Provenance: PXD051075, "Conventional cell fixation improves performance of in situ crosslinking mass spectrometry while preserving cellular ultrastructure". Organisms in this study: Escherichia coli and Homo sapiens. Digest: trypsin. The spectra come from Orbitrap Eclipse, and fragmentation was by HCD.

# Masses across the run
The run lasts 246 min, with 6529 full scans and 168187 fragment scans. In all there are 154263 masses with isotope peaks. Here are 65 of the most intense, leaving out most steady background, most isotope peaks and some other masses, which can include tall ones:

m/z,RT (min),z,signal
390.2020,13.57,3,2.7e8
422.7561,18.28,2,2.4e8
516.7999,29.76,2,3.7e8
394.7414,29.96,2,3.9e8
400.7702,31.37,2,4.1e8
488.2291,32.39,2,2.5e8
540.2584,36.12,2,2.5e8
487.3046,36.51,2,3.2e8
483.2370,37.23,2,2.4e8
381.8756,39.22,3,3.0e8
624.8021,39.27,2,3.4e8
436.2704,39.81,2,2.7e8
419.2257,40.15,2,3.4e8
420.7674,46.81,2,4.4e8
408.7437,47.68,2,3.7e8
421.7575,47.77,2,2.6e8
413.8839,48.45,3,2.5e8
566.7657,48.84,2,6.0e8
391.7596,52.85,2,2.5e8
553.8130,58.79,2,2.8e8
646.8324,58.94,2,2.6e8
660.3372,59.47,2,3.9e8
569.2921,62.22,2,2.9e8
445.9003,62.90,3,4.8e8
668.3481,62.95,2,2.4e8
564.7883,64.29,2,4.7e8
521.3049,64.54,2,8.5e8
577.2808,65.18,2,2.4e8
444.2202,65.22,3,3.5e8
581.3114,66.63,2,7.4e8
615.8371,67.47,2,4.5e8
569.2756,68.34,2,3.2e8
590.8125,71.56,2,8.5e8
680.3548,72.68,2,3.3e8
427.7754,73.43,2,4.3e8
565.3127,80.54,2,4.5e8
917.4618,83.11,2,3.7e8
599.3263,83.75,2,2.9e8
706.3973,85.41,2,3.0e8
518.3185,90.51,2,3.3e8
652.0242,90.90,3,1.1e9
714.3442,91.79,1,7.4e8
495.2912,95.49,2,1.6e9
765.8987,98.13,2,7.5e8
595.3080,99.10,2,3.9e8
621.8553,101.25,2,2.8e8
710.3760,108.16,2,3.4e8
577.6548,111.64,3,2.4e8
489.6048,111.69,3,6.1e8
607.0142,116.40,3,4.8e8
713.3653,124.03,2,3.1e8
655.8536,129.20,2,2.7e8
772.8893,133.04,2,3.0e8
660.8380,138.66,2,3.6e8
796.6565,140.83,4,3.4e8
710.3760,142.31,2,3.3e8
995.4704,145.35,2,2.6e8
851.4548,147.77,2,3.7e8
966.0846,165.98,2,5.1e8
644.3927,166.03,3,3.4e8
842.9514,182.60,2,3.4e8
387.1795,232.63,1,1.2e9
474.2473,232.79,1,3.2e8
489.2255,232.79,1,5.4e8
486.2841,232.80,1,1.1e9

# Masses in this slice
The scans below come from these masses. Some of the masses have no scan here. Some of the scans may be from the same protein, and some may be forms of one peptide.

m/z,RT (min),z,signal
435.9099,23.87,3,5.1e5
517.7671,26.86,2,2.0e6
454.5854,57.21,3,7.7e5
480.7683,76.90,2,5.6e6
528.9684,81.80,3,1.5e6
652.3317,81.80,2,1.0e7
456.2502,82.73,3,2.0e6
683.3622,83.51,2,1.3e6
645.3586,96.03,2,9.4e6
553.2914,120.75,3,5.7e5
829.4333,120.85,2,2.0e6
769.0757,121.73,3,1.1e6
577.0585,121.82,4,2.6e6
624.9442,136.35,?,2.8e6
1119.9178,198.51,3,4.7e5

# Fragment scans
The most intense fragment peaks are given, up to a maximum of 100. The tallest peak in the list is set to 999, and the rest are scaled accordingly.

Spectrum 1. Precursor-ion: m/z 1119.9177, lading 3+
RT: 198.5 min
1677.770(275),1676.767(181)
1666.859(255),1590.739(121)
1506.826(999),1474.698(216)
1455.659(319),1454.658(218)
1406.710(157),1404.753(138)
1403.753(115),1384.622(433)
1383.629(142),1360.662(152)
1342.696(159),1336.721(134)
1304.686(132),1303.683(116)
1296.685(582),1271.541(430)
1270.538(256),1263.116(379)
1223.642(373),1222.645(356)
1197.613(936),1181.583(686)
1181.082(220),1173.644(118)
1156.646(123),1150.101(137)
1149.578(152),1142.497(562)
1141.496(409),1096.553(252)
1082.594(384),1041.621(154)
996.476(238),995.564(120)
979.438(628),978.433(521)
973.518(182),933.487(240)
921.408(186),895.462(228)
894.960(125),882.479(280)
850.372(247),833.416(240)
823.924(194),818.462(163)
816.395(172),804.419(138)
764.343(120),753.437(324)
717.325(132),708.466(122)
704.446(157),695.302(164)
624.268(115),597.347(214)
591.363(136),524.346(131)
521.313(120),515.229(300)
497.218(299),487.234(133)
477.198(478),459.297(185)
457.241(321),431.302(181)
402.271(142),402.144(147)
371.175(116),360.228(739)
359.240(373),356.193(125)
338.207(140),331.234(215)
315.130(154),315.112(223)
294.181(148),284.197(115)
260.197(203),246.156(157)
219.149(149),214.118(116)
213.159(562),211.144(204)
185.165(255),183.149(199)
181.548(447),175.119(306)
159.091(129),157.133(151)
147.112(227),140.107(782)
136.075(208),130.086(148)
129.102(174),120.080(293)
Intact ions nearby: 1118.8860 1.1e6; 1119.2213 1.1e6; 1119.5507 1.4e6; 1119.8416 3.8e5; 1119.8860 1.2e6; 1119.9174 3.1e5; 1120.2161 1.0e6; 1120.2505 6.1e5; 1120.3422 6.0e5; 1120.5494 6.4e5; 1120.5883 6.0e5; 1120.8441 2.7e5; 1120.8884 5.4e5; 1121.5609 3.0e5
Best hit: IVFVPGC(cam)SIPLTIVK(prop)SDGGYTYDTSDLAAIK isolated at M+1 0.90
From: Arginine--tRNA ligase, cytoplasmic (RARS1, P54136)
Fragment ions: 147.112 is y1; 260.197 is y2; 331.234 is y3; 402.271 is y4; 818.462 is y8; 933.487 is y9; 1096.553 is y10; 1360.662 is y12; 1474.698 is y14; 1676.767 is y16; 213.159 is b2; 360.228 is b3; 459.297 is b4; 973.518 is b9; 129.102 is y1-H2O; 130.086 is y1-NH3; 185.165 is a2; 431.302 is a4; 315.112 is int. PGC(cam); 402.144 is int. PGC(cam)S; 515.229 is int. PGC(cam)SI; 524.346 is int. PLTIV; 708.466 is int. PLTIVK(prop); 120.080 is immonium F; 136.075 is immonium Y; 1677.770 is y16 13C

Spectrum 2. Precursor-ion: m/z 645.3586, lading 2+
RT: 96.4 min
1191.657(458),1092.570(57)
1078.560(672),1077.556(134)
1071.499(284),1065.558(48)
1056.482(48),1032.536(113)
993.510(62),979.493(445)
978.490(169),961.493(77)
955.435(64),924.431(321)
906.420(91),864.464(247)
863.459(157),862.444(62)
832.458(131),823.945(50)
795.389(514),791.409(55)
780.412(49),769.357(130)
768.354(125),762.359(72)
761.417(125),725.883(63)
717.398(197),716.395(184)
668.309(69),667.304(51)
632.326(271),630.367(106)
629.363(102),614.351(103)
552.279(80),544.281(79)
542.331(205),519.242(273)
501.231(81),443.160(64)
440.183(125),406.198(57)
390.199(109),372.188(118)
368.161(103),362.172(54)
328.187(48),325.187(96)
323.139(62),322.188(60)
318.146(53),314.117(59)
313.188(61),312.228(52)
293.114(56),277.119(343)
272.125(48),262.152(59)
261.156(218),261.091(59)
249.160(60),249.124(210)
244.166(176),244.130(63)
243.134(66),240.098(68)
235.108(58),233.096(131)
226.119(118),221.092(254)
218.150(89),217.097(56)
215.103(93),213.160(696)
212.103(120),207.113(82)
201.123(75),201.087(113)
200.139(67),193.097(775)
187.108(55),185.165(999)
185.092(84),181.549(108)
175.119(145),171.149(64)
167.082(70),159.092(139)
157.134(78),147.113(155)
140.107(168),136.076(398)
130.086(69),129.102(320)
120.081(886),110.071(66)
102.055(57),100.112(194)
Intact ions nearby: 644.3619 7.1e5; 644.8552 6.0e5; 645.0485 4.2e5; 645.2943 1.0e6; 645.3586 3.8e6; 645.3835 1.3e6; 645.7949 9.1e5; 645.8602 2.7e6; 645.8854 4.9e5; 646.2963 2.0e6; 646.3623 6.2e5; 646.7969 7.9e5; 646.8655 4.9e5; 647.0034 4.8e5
Best hit: VIVDFSSPNIAK 0.99
From: Arginine--tRNA ligase, cytoplasmic (RARS1, P54136)
Fragment ions: 147.113 is y1; 218.150 is y2; 542.331 is y5; 629.363 is y6; 716.395 is y7; 863.459 is y8; 978.490 is y9; 1077.556 is y10; 213.160 is b2; 312.228 is b3; 129.102 is y1-H2O; 130.086 is y1-NH3; 200.139 is y2-H2O; 201.123 is y2-NH3; 185.165 is a2; 272.125 is int. SSP; 325.187 is int. PNI; 328.187 is int. IVD; 362.172 is int. VDF; 120.081 is immonium F
Apparently also in the isolation window: GYFEYIEENK (2+, m/z 646.30): 221.092 is b2; 261.156 is y2; 368.161 is b3; 390.199 is y3; 519.242 is y4; 632.326 is y5; 795.389 is y6; 924.431 is y7; 1071.499 is y8

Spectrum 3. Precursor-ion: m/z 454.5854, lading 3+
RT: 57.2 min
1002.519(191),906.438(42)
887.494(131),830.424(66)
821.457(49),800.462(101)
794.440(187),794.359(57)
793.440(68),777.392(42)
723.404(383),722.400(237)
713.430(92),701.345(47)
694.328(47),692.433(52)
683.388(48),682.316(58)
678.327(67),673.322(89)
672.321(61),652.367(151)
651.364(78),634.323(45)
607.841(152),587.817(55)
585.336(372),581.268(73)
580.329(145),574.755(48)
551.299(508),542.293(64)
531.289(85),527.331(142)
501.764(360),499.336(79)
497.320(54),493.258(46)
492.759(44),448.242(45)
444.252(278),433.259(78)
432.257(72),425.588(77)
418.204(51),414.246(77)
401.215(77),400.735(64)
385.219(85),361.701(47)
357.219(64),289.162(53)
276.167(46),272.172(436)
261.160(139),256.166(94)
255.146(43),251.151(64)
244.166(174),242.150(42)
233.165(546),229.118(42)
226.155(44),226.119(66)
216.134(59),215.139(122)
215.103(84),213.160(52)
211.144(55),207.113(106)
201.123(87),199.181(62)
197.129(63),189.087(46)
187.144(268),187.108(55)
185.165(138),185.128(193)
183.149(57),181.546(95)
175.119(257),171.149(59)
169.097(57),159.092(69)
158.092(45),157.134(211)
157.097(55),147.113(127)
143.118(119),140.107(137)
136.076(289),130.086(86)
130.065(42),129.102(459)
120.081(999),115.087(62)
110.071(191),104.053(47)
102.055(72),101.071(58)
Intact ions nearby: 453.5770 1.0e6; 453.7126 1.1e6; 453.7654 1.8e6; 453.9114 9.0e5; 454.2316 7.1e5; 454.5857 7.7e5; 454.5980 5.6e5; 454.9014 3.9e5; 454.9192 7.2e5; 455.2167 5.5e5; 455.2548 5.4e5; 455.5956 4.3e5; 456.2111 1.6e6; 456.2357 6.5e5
Best hit: FLVDSSKK(prop)EPR 0.90
From: Probable glutathione peroxidase 8 (GPX8, Q8TED1)
Fragment ions: 175.119 is y1; 272.172 is y2; 401.215 is y3; 585.336 is y4; 713.430 is y5; 357.219 is y5++; 800.462 is y6; 400.735 is y6++; 887.494 is y7; 444.252 is y7++; 1002.519 is y8; 501.764 is y8++; 551.299 is y9++; 607.841 is y10++; 261.160 is b2; 158.092 is y1-NH3; 255.146 is y2-NH3; 492.759 is y8-H2O++; 542.293 is y9-H2O++; 233.165 is a2; 185.165 is int. LV-CO; 187.108 is int. VD-CO; 213.160 is int. LV; 215.103 is int. VD; 216.134 is int. SK; 102.055 is immonium E; 120.081 is immonium F; 493.258 is y8-H2O++ 13C

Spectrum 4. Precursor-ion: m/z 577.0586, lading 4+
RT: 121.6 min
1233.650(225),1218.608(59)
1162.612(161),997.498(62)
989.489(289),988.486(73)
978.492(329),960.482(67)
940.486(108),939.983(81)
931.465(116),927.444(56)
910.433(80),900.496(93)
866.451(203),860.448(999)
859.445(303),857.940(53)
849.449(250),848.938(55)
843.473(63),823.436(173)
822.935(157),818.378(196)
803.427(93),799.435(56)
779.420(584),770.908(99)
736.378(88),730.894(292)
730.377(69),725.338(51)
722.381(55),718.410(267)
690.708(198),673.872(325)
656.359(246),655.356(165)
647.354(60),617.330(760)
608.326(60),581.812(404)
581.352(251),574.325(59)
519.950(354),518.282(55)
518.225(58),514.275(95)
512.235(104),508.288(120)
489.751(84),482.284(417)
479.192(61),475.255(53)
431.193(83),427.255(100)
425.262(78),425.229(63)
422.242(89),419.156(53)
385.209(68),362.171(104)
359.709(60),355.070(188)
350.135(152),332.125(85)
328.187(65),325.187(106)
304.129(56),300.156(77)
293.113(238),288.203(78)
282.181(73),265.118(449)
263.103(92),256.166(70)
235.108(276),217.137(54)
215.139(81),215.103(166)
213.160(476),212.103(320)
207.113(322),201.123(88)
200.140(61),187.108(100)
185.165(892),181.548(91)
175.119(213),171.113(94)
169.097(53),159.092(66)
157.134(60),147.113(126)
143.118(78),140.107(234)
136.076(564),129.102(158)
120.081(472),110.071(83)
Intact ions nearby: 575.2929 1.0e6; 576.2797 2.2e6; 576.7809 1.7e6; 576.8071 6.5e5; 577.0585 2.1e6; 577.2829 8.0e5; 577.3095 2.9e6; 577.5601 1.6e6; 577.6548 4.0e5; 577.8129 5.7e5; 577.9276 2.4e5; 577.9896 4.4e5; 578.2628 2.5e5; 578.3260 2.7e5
Compared with scan 2, the neutral mass is about 1015.50 Da heavier. Shared peaks include that scan's b2. Shifted by that mass: that scan's y1 to 1162.612 (y9 here), y2 to 1233.650 (y10 here).
Best hit: VIVDFSSPNIAK(prop)EMHVGHLR 0.90
From: Arginine--tRNA ligase, cytoplasmic (RARS1, P54136)
Fragment ions: 175.119 is y1; 288.203 is y2; 425.262 is y3; 482.284 is y4; 581.352 is y5; 718.410 is y6; 359.709 is y6++; 849.449 is y7; 425.229 is y7++; 978.492 is y8; 489.751 is y8++; 1162.612 is y9; 581.812 is y9++; 1233.650 is y10; 617.330 is y10++; 673.872 is y11++; 730.894 is y12++; 779.420 is y13++; 519.950 is y13+++; 822.935 is y14++; 866.451 is y15++; 939.983 is y16++; 997.498 is y17++; 213.160 is b2; 427.255 is b4; 574.325 is b5; 960.482 is y8-H2O; 608.326 is y10-H2O++; 722.381 is y12-NH3++; 770.908 is y13-NH3++; 857.940 is y15-NH3++; 931.465 is y16-NH3++; 988.486 is y17-H2O++; 730.377 is b7-H2O; 655.356 is b12-H2O++; 185.165 is a2; 187.108 is int. VD-CO; 207.113 is int. FS-CO; 212.103 is int. PN; 215.103 is int. VD; 235.108 is int. FS; 256.166 is int. AK(prop); 263.103 is int. DF; 325.187 is int. PNI; 328.187 is int. IVD; 332.125 is int. DFS-H2O; 350.135 is int. DFS; 362.171 is int. VDF; 385.209 is int. AK(prop)E; 475.255 is int. IVDF; 110.071 is immonium H; 120.081 is immonium F; 823.436 is y14++ 13C; 940.486 is y16++ 13C

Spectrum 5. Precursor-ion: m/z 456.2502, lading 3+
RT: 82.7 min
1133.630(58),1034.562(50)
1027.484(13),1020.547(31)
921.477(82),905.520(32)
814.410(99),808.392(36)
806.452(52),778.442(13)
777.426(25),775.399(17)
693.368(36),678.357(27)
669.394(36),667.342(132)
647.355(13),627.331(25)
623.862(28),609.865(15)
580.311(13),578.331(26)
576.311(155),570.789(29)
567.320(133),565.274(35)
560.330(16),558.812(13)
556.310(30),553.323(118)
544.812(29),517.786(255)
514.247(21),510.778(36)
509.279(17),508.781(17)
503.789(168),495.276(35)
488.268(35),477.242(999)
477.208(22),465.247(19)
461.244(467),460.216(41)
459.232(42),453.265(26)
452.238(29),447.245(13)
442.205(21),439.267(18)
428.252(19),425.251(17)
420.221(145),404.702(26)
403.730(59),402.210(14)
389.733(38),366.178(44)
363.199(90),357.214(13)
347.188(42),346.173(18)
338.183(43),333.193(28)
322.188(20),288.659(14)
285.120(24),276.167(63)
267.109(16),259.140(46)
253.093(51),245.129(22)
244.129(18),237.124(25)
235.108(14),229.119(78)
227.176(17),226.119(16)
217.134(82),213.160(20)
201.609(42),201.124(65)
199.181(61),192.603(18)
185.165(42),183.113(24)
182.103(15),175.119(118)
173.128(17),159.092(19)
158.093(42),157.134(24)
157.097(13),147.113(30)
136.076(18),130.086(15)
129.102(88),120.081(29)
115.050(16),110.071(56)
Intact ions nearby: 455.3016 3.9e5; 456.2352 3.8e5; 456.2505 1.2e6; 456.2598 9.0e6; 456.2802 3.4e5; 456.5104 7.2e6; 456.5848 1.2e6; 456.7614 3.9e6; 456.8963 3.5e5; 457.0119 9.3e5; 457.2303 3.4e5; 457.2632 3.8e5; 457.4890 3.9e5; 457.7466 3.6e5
Best hit: ILLDHEK(prop)EWK 0.35; alternatively something unlisted 0.65
From: Arginine--tRNA ligase, cytoplasmic (RARS1, P54136), if the peptide is right
Fragment ions: 147.113 is y1; 333.193 is y2; 775.399 is y5; 1027.484 is y7; 514.247 is y7++; 570.789 is y8++; 627.331 is y9++; 227.176 is b2; 905.520 is b7; 1034.562 is b8; 517.786 is b8++; 129.102 is y1-H2O; 130.086 is y1-NH3; 508.781 is b8-H2O++; 199.181 is a2; 110.071 is immonium H; 159.092 is immonium W; 509.279 is b8-H2O++ 13C

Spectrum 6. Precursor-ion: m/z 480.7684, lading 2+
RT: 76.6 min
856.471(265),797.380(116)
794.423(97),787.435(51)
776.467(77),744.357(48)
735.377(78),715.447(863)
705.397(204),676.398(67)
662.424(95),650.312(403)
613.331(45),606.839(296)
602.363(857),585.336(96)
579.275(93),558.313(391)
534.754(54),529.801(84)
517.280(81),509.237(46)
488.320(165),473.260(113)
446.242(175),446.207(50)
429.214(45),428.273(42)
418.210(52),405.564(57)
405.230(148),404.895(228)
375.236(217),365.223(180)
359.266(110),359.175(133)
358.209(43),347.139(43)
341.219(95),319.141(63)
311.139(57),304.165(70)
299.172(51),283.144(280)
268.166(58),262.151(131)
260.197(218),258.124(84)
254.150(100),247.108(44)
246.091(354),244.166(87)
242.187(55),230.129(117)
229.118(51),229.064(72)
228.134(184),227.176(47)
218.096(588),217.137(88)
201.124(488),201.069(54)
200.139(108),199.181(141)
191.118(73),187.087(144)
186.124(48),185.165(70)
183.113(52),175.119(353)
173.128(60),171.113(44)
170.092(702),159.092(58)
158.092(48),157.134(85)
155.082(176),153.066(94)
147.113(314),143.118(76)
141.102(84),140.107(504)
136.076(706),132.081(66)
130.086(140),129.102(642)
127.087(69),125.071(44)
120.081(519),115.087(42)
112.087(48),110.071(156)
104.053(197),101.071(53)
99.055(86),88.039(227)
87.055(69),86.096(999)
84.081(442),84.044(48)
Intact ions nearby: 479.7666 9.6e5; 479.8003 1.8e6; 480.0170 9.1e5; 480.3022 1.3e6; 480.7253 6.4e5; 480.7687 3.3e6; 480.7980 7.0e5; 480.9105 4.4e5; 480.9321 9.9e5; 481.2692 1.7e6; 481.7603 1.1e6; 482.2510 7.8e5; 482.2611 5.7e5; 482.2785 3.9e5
Best hit: NMINIISR 0.99
From: Arginine--tRNA ligase, cytoplasmic (RARS1, P54136)
Fragment ions: 175.119 is y1; 262.151 is y2; 375.236 is y3; 488.320 is y4; 602.363 is y5; 715.447 is y6; 246.091 is b2; 359.175 is b3; 158.092 is y1-NH3; 358.209 is y3-NH3; 585.336 is y5-NH3; 229.064 is b2-NH3; 87.055 is a1; 218.096 is a2; 341.219 is int. INI; 86.096 is immonium L/I; 104.053 is immonium M; 112.087 is immonium R-NH3

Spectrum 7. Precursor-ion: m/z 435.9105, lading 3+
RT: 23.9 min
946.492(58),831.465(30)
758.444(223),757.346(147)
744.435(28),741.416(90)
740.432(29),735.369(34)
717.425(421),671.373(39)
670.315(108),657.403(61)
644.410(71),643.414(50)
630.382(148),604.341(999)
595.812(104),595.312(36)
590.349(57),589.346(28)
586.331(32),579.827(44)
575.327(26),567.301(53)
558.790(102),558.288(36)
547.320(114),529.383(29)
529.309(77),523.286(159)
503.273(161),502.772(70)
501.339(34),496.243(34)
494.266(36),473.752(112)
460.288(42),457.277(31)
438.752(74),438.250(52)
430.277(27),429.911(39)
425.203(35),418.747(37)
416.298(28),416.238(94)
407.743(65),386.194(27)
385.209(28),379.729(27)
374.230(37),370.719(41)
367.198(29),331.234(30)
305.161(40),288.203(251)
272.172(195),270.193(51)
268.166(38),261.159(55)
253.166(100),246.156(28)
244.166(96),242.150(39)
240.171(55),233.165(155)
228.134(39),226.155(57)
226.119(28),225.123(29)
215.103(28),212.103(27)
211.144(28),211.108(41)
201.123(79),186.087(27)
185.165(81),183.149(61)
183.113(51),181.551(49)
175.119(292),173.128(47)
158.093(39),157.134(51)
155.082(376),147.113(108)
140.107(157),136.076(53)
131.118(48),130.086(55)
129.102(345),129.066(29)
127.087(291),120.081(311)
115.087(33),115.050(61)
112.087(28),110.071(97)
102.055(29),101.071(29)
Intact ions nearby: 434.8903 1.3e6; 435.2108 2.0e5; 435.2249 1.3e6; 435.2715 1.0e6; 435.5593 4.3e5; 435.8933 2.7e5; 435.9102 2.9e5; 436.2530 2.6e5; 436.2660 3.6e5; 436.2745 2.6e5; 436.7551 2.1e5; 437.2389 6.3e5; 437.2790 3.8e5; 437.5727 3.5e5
Relative to scan 3, this peptide measures about 56.02 Da lighter. Recurring here: that scan's b2, y1 and y2. Shifted by that mass, divided by the ion's charge: that scan's y4 to 529.309, y5 to 657.403, y6 to 744.435, y7 to 831.465, y7++ to 416.238.
Best hit: FLVDSSKKEPR 0.99
From: Probable glutathione peroxidase 8 (GPX8, Q8TED1)
Fragment ions: 175.119 is y1; 272.172 is y2; 529.309 is y4; 657.403 is y5; 744.435 is y6; 831.465 is y7; 416.238 is y7++; 946.492 is y8; 473.752 is y8++; 523.286 is y9++; 579.827 is y10++; 261.159 is b2; 158.093 is y1-NH3; 233.165 is a2; 429.911 is prec-H2O+++; 102.055 is immonium E; 112.087 is immonium R-NH3; 120.081 is immonium F

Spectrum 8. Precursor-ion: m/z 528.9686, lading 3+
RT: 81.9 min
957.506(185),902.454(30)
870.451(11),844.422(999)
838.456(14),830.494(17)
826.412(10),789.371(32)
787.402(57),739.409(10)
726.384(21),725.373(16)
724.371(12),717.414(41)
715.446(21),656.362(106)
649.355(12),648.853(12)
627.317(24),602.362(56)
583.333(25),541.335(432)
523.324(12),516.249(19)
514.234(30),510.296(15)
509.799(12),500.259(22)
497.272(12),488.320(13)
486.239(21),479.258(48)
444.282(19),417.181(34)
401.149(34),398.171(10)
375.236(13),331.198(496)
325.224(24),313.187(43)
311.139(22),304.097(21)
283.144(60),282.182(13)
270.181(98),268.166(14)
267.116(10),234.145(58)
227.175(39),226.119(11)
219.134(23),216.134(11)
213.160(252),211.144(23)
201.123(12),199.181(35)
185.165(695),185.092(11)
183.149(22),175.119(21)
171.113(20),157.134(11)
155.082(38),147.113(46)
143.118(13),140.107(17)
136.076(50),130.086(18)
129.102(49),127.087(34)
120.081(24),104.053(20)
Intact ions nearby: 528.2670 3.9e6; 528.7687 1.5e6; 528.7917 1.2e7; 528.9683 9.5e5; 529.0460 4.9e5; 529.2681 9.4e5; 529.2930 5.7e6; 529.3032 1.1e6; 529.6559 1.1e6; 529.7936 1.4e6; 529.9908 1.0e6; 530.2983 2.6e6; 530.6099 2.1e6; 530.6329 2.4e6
Best hit: unknown

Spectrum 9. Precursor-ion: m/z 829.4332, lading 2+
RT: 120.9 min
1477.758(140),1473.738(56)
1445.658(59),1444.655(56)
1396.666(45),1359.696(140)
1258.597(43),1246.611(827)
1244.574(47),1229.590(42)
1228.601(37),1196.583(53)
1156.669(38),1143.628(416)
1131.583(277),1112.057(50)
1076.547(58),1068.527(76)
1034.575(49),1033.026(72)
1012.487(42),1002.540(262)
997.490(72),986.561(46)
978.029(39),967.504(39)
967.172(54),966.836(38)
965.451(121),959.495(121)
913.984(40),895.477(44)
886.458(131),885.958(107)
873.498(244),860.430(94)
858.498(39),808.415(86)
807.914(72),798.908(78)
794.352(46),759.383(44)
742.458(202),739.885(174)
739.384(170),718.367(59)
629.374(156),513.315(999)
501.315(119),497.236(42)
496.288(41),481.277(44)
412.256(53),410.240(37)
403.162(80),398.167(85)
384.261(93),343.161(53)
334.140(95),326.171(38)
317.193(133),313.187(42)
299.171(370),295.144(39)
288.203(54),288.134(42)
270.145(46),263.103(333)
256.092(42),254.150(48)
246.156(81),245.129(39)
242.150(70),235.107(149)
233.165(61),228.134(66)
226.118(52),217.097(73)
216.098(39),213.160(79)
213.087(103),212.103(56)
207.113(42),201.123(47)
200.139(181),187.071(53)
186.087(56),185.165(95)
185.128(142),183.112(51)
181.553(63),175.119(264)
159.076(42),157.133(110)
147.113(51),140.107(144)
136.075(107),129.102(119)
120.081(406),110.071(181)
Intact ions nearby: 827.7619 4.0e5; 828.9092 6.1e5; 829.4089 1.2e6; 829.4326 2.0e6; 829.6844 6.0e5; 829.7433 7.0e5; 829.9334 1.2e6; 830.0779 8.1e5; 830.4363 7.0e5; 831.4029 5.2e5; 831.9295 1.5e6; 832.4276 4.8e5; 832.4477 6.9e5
Best hit: LANIDEEMLQK(prop)AAR 0.90
From: Arginine--tRNA ligase, cytoplasmic (RARS1, P54136)
Fragment ions: 175.119 is y1; 246.156 is y2; 317.193 is y3; 501.315 is y4; 629.374 is y5; 742.458 is y6; 873.498 is y7; 1002.540 is y8; 1131.583 is y9; 1246.611 is y10; 1359.696 is y11; 1473.738 is y12; 185.128 is b2; 299.171 is b3; 412.256 is b4; 1228.601 is y10-H2O; 1229.590 is y10-NH3; 157.133 is a2; 384.261 is a4; 343.161 is int. NID

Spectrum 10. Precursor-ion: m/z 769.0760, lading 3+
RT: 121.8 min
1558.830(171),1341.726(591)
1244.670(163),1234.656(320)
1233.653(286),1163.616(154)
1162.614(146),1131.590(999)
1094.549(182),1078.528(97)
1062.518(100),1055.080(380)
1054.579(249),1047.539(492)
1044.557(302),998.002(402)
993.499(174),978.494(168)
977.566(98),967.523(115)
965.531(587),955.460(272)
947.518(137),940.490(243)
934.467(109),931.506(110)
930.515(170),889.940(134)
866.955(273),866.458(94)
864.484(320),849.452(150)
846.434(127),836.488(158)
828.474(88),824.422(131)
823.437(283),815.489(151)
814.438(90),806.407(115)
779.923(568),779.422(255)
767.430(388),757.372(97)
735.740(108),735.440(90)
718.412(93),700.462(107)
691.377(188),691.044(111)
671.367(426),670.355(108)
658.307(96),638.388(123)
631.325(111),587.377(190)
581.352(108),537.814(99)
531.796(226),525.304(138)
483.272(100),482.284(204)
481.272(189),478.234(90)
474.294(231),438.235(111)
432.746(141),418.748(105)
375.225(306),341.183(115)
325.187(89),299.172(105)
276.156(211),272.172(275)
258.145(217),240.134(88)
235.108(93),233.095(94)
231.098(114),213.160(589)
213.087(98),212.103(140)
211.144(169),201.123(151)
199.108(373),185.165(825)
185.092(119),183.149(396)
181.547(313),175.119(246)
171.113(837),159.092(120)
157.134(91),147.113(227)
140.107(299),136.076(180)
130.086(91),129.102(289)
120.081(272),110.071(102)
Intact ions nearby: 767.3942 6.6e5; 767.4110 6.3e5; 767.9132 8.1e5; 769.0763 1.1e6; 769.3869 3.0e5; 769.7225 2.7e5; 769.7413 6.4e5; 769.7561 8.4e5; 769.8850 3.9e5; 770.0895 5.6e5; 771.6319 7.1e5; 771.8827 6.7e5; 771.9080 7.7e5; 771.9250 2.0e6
The same neutral mass as scan 4, in a different charge state and at about the same time. Shared peaks include that scan's y5, y6, y7, y8, y9, y10, y13++ and y15++.
Best hit: VIVDFSSPNIAK(prop)EMHVGHLR 0.75; alternatively something unlisted 0.25
From: Arginine--tRNA ligase, cytoplasmic (RARS1, P54136), if the peptide is right
Fragment ions: 175.119 is y1; 482.284 is y4; 581.352 is y5; 718.412 is y6; 849.452 is y7; 978.494 is y8; 1162.614 is y9; 1233.653 is y10; 779.422 is y13++; 866.458 is y15++; 213.160 is b2; 185.165 is a2; 110.071 is immonium H; 120.081 is immonium F; 1163.616 is y9 13C; 1234.656 is y10 13C

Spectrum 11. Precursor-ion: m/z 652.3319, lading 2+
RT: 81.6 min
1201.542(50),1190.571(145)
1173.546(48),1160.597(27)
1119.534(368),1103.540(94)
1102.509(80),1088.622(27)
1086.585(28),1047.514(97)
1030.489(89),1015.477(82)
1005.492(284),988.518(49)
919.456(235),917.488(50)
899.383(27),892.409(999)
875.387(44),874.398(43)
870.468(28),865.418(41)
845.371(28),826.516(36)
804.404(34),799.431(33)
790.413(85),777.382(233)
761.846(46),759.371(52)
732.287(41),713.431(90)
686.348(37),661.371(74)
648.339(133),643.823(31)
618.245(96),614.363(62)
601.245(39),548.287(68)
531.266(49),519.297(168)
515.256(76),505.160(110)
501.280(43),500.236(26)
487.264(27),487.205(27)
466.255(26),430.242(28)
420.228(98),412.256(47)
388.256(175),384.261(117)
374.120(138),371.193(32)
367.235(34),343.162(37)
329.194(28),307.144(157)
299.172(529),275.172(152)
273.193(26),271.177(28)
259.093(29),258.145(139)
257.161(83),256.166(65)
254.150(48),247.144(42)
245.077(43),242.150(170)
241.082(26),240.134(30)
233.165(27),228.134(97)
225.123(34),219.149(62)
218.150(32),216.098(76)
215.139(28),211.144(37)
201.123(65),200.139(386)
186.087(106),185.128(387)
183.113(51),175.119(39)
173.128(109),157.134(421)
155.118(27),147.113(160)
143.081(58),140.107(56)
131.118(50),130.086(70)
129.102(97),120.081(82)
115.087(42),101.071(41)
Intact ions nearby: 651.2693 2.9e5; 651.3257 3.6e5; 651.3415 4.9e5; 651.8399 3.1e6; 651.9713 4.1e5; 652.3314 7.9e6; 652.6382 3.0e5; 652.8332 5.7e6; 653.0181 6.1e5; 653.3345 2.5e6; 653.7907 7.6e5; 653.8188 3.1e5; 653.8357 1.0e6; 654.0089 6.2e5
Compared with scan 9, the neutral mass is about 354.20 Da lighter. The peaks in common include scan 9's b2, b3 and b4. Moved by the same mass: scan 9's y4 to 147.113 (y1 here), y5 to 275.172 (y2 here), y6 to 388.256 (y3 here), y7 to 519.297 (y4 here), y8 to 648.339 (y5 here).
Best hit: LANIDEEMLQK 0.99
From: Arginine--tRNA ligase, cytoplasmic (RARS1, P54136)
Fragment ions: 147.113 is y1; 275.172 is y2; 388.256 is y3; 519.297 is y4; 648.339 is y5; 777.382 is y6; 892.409 is y7; 1005.492 is y8; 1119.534 is y9; 1190.571 is y10; 185.128 is b2; 299.172 is b3; 412.256 is b4; 129.102 is y1-H2O; 130.086 is y1-NH3; 257.161 is y2-H2O; 258.145 is y2-NH3; 759.371 is y6-H2O; 874.398 is y7-H2O; 875.387 is y7-NH3; 1102.509 is y9-NH3; 1173.546 is y10-NH3; 899.383 is b8-NH3; 157.134 is a2; 271.177 is a3; 384.261 is a4; 643.823 is prec-NH3++; 186.087 is int. AN; 200.139 is int. NI-CO; 228.134 is int. NI; 241.082 is int. EE-H2O; 242.150 is int. LQ; 245.077 is int. DE; 259.093 is int. EE; 343.162 is int. NID; 374.120 is int. DEE; 487.205 is int. IDEE; 505.160 is int. DEEM; 101.071 is immonium Q
Apparently also in the isolation window: AALQEELQLC(cam)K (2+, m/z 651.84): 143.081 is b2; 256.166 is b3; 307.144 is y2; 420.228 is y3; 548.287 is y4; 661.371 is y5; 790.413 is y6; 919.456 is y7; 1047.514 is y8; 1160.597 is y9

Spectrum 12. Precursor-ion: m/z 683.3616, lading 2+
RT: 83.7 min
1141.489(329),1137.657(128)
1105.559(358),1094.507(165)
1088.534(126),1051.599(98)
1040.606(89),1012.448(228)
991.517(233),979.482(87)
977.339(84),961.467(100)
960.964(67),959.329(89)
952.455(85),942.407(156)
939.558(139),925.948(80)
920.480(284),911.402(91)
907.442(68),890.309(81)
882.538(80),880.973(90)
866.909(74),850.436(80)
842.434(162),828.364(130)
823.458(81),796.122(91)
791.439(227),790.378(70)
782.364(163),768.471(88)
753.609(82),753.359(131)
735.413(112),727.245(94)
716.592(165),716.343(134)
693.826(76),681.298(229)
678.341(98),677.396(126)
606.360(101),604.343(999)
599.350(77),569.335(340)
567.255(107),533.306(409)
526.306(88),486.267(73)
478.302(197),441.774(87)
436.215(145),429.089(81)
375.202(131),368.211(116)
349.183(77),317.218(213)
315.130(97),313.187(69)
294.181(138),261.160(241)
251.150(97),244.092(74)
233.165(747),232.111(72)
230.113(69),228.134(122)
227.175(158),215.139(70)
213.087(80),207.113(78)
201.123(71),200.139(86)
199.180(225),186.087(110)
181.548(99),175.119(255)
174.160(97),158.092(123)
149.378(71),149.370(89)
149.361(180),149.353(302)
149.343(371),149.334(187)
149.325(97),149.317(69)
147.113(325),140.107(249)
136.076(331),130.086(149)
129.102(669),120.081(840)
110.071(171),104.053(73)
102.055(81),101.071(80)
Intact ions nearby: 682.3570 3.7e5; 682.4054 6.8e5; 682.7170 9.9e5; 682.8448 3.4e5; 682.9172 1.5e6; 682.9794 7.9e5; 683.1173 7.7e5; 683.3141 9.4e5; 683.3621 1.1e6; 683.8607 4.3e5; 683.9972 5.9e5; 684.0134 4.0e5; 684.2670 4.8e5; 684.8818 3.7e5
Best hit: FLNAENAQK(prop)FK 0.90
From: Ran-specific GTPase-activating protein (RANBP1, P43487)
Fragment ions: 147.113 is y1; 294.181 is y2; 478.302 is y3; 606.360 is y4; 677.396 is y5; 791.439 is y6; 920.480 is y7; 991.517 is y8; 1105.559 is y9; 261.160 is b2; 375.202 is b3; 129.102 is y1-H2O; 130.086 is y1-NH3; 1088.534 is y9-NH3; 233.165 is a2; 315.130 is int. NAE; 101.071 is immonium Q; 102.055 is immonium E; 120.081 is immonium F

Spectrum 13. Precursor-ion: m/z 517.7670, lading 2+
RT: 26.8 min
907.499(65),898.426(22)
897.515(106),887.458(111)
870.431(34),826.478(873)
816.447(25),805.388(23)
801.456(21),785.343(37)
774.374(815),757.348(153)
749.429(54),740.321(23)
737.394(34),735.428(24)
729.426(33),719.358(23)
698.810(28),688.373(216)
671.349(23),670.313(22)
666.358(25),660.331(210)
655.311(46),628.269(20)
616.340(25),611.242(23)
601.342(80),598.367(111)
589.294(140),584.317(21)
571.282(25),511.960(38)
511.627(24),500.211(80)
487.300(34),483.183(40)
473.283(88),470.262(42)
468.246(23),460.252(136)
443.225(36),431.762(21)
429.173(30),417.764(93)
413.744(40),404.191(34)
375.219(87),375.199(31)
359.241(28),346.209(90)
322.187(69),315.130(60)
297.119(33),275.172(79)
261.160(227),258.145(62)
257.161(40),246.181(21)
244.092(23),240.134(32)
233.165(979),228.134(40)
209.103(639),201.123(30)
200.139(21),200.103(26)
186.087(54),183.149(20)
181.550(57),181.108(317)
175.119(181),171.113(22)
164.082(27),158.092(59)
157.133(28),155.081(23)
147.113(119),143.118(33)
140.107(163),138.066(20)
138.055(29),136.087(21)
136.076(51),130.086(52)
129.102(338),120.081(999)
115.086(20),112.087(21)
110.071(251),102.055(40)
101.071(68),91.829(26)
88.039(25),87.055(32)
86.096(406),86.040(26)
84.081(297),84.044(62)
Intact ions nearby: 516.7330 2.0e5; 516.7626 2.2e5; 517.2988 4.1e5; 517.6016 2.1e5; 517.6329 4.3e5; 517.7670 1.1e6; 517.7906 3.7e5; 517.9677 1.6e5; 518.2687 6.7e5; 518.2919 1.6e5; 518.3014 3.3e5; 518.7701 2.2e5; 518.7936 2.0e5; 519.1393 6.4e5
Relative to scan 12, the neutral mass is about 331.19 Da lighter. Shared peaks include that scan's b2, b3 and y1. Moved by the same mass: scan 12's y4 to 275.172 (y2 here), y5 to 346.209 (y3 here), y6 to 460.252 (y4 here), y7 to 589.294 (y5 here), y8 to 660.331 (y6 here).
Best hit: FLNAENAQK 0.99
From: Ran-specific GTPase-activating protein (RANBP1, P43487)
Fragment ions: 147.113 is y1; 275.172 is y2; 346.209 is y3; 460.252 is y4; 589.294 is y5; 660.331 is y6; 774.374 is y7; 887.458 is y8; 261.160 is b2; 375.199 is b3; 129.102 is y1-H2O; 130.086 is y1-NH3; 257.161 is y2-H2O; 258.145 is y2-NH3; 443.225 is y4-NH3; 571.282 is y5-H2O; 757.348 is y7-NH3; 870.431 is y8-NH3; 233.165 is a2; 158.092 is int. NA-CO; 186.087 is int. NA; 200.103 is int. AQ; 200.139 is int. LN-CO; 228.134 is int. LN; 244.092 is int. EN; 297.119 is int. NAE-H2O; 315.130 is int. NAE; 429.173 is int. NAEN; 84.044 is immonium E-H2O; 84.081 is immonium K-NH3; 86.096 is immonium L/I; 87.055 is immonium N; 101.071 is immonium Q; 102.055 is immonium E; 120.081 is immonium F
Apparently also in the isolation window: HAPIEQLAR (2+, m/z 517.79): 175.119 is y1; 209.103 is b2; 359.241 is y3; 487.300 is y4; 616.340 is y5; 729.426 is y6; 826.478 is y7; 897.515 is y8

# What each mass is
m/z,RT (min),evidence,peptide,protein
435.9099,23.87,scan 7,FLVDSSKKEPR,GPX8
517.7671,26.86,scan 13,FLNAENAQK,RANBP1
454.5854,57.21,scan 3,FLVDSSKK(prop)EPR,GPX8
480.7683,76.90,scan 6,NMINIISR,RARS1
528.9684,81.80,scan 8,unlabelled,-
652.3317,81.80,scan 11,LANIDEEMLQK,RARS1
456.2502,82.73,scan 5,ILLDHEK(prop)EWK (only a guess),"RARS1, if the peptide is right"
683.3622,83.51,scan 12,FLNAENAQK(prop)FK,RANBP1
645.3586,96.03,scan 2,VIVDFSSPNIAK,RARS1
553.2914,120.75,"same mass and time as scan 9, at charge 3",LANIDEEMLQK(prop)AAR,RARS1
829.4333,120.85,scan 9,LANIDEEMLQK(prop)AAR,RARS1
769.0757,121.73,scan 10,VIVDFSSPNIAK(prop)EMHVGHLR (uncertain),"RARS1, if the peptide is right"
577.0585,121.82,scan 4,VIVDFSSPNIAK(prop)EMHVGHLR,RARS1
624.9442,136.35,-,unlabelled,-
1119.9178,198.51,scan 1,IVFVPGC(cam)SIPLTIVK(prop)SDGGYTYDTSDLAAIK isolated at M+1,RARS1

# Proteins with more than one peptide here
- Scans 1, 2, 4, 6, 9 and 11: 6 peptides of Arginine--tRNA ligase, cytoplasmic (RARS1, P54136). These scans cover residues 72-79, 194-213, 363-393 and 547-560 of its 660 residues. Scans 5 and 10 may belong here too.
- Scans 12 and 13: 2 peptides of Ran-specific GTPase-activating protein (RANBP1, P43487). These scans cover residues 142-152 of its 201 residues.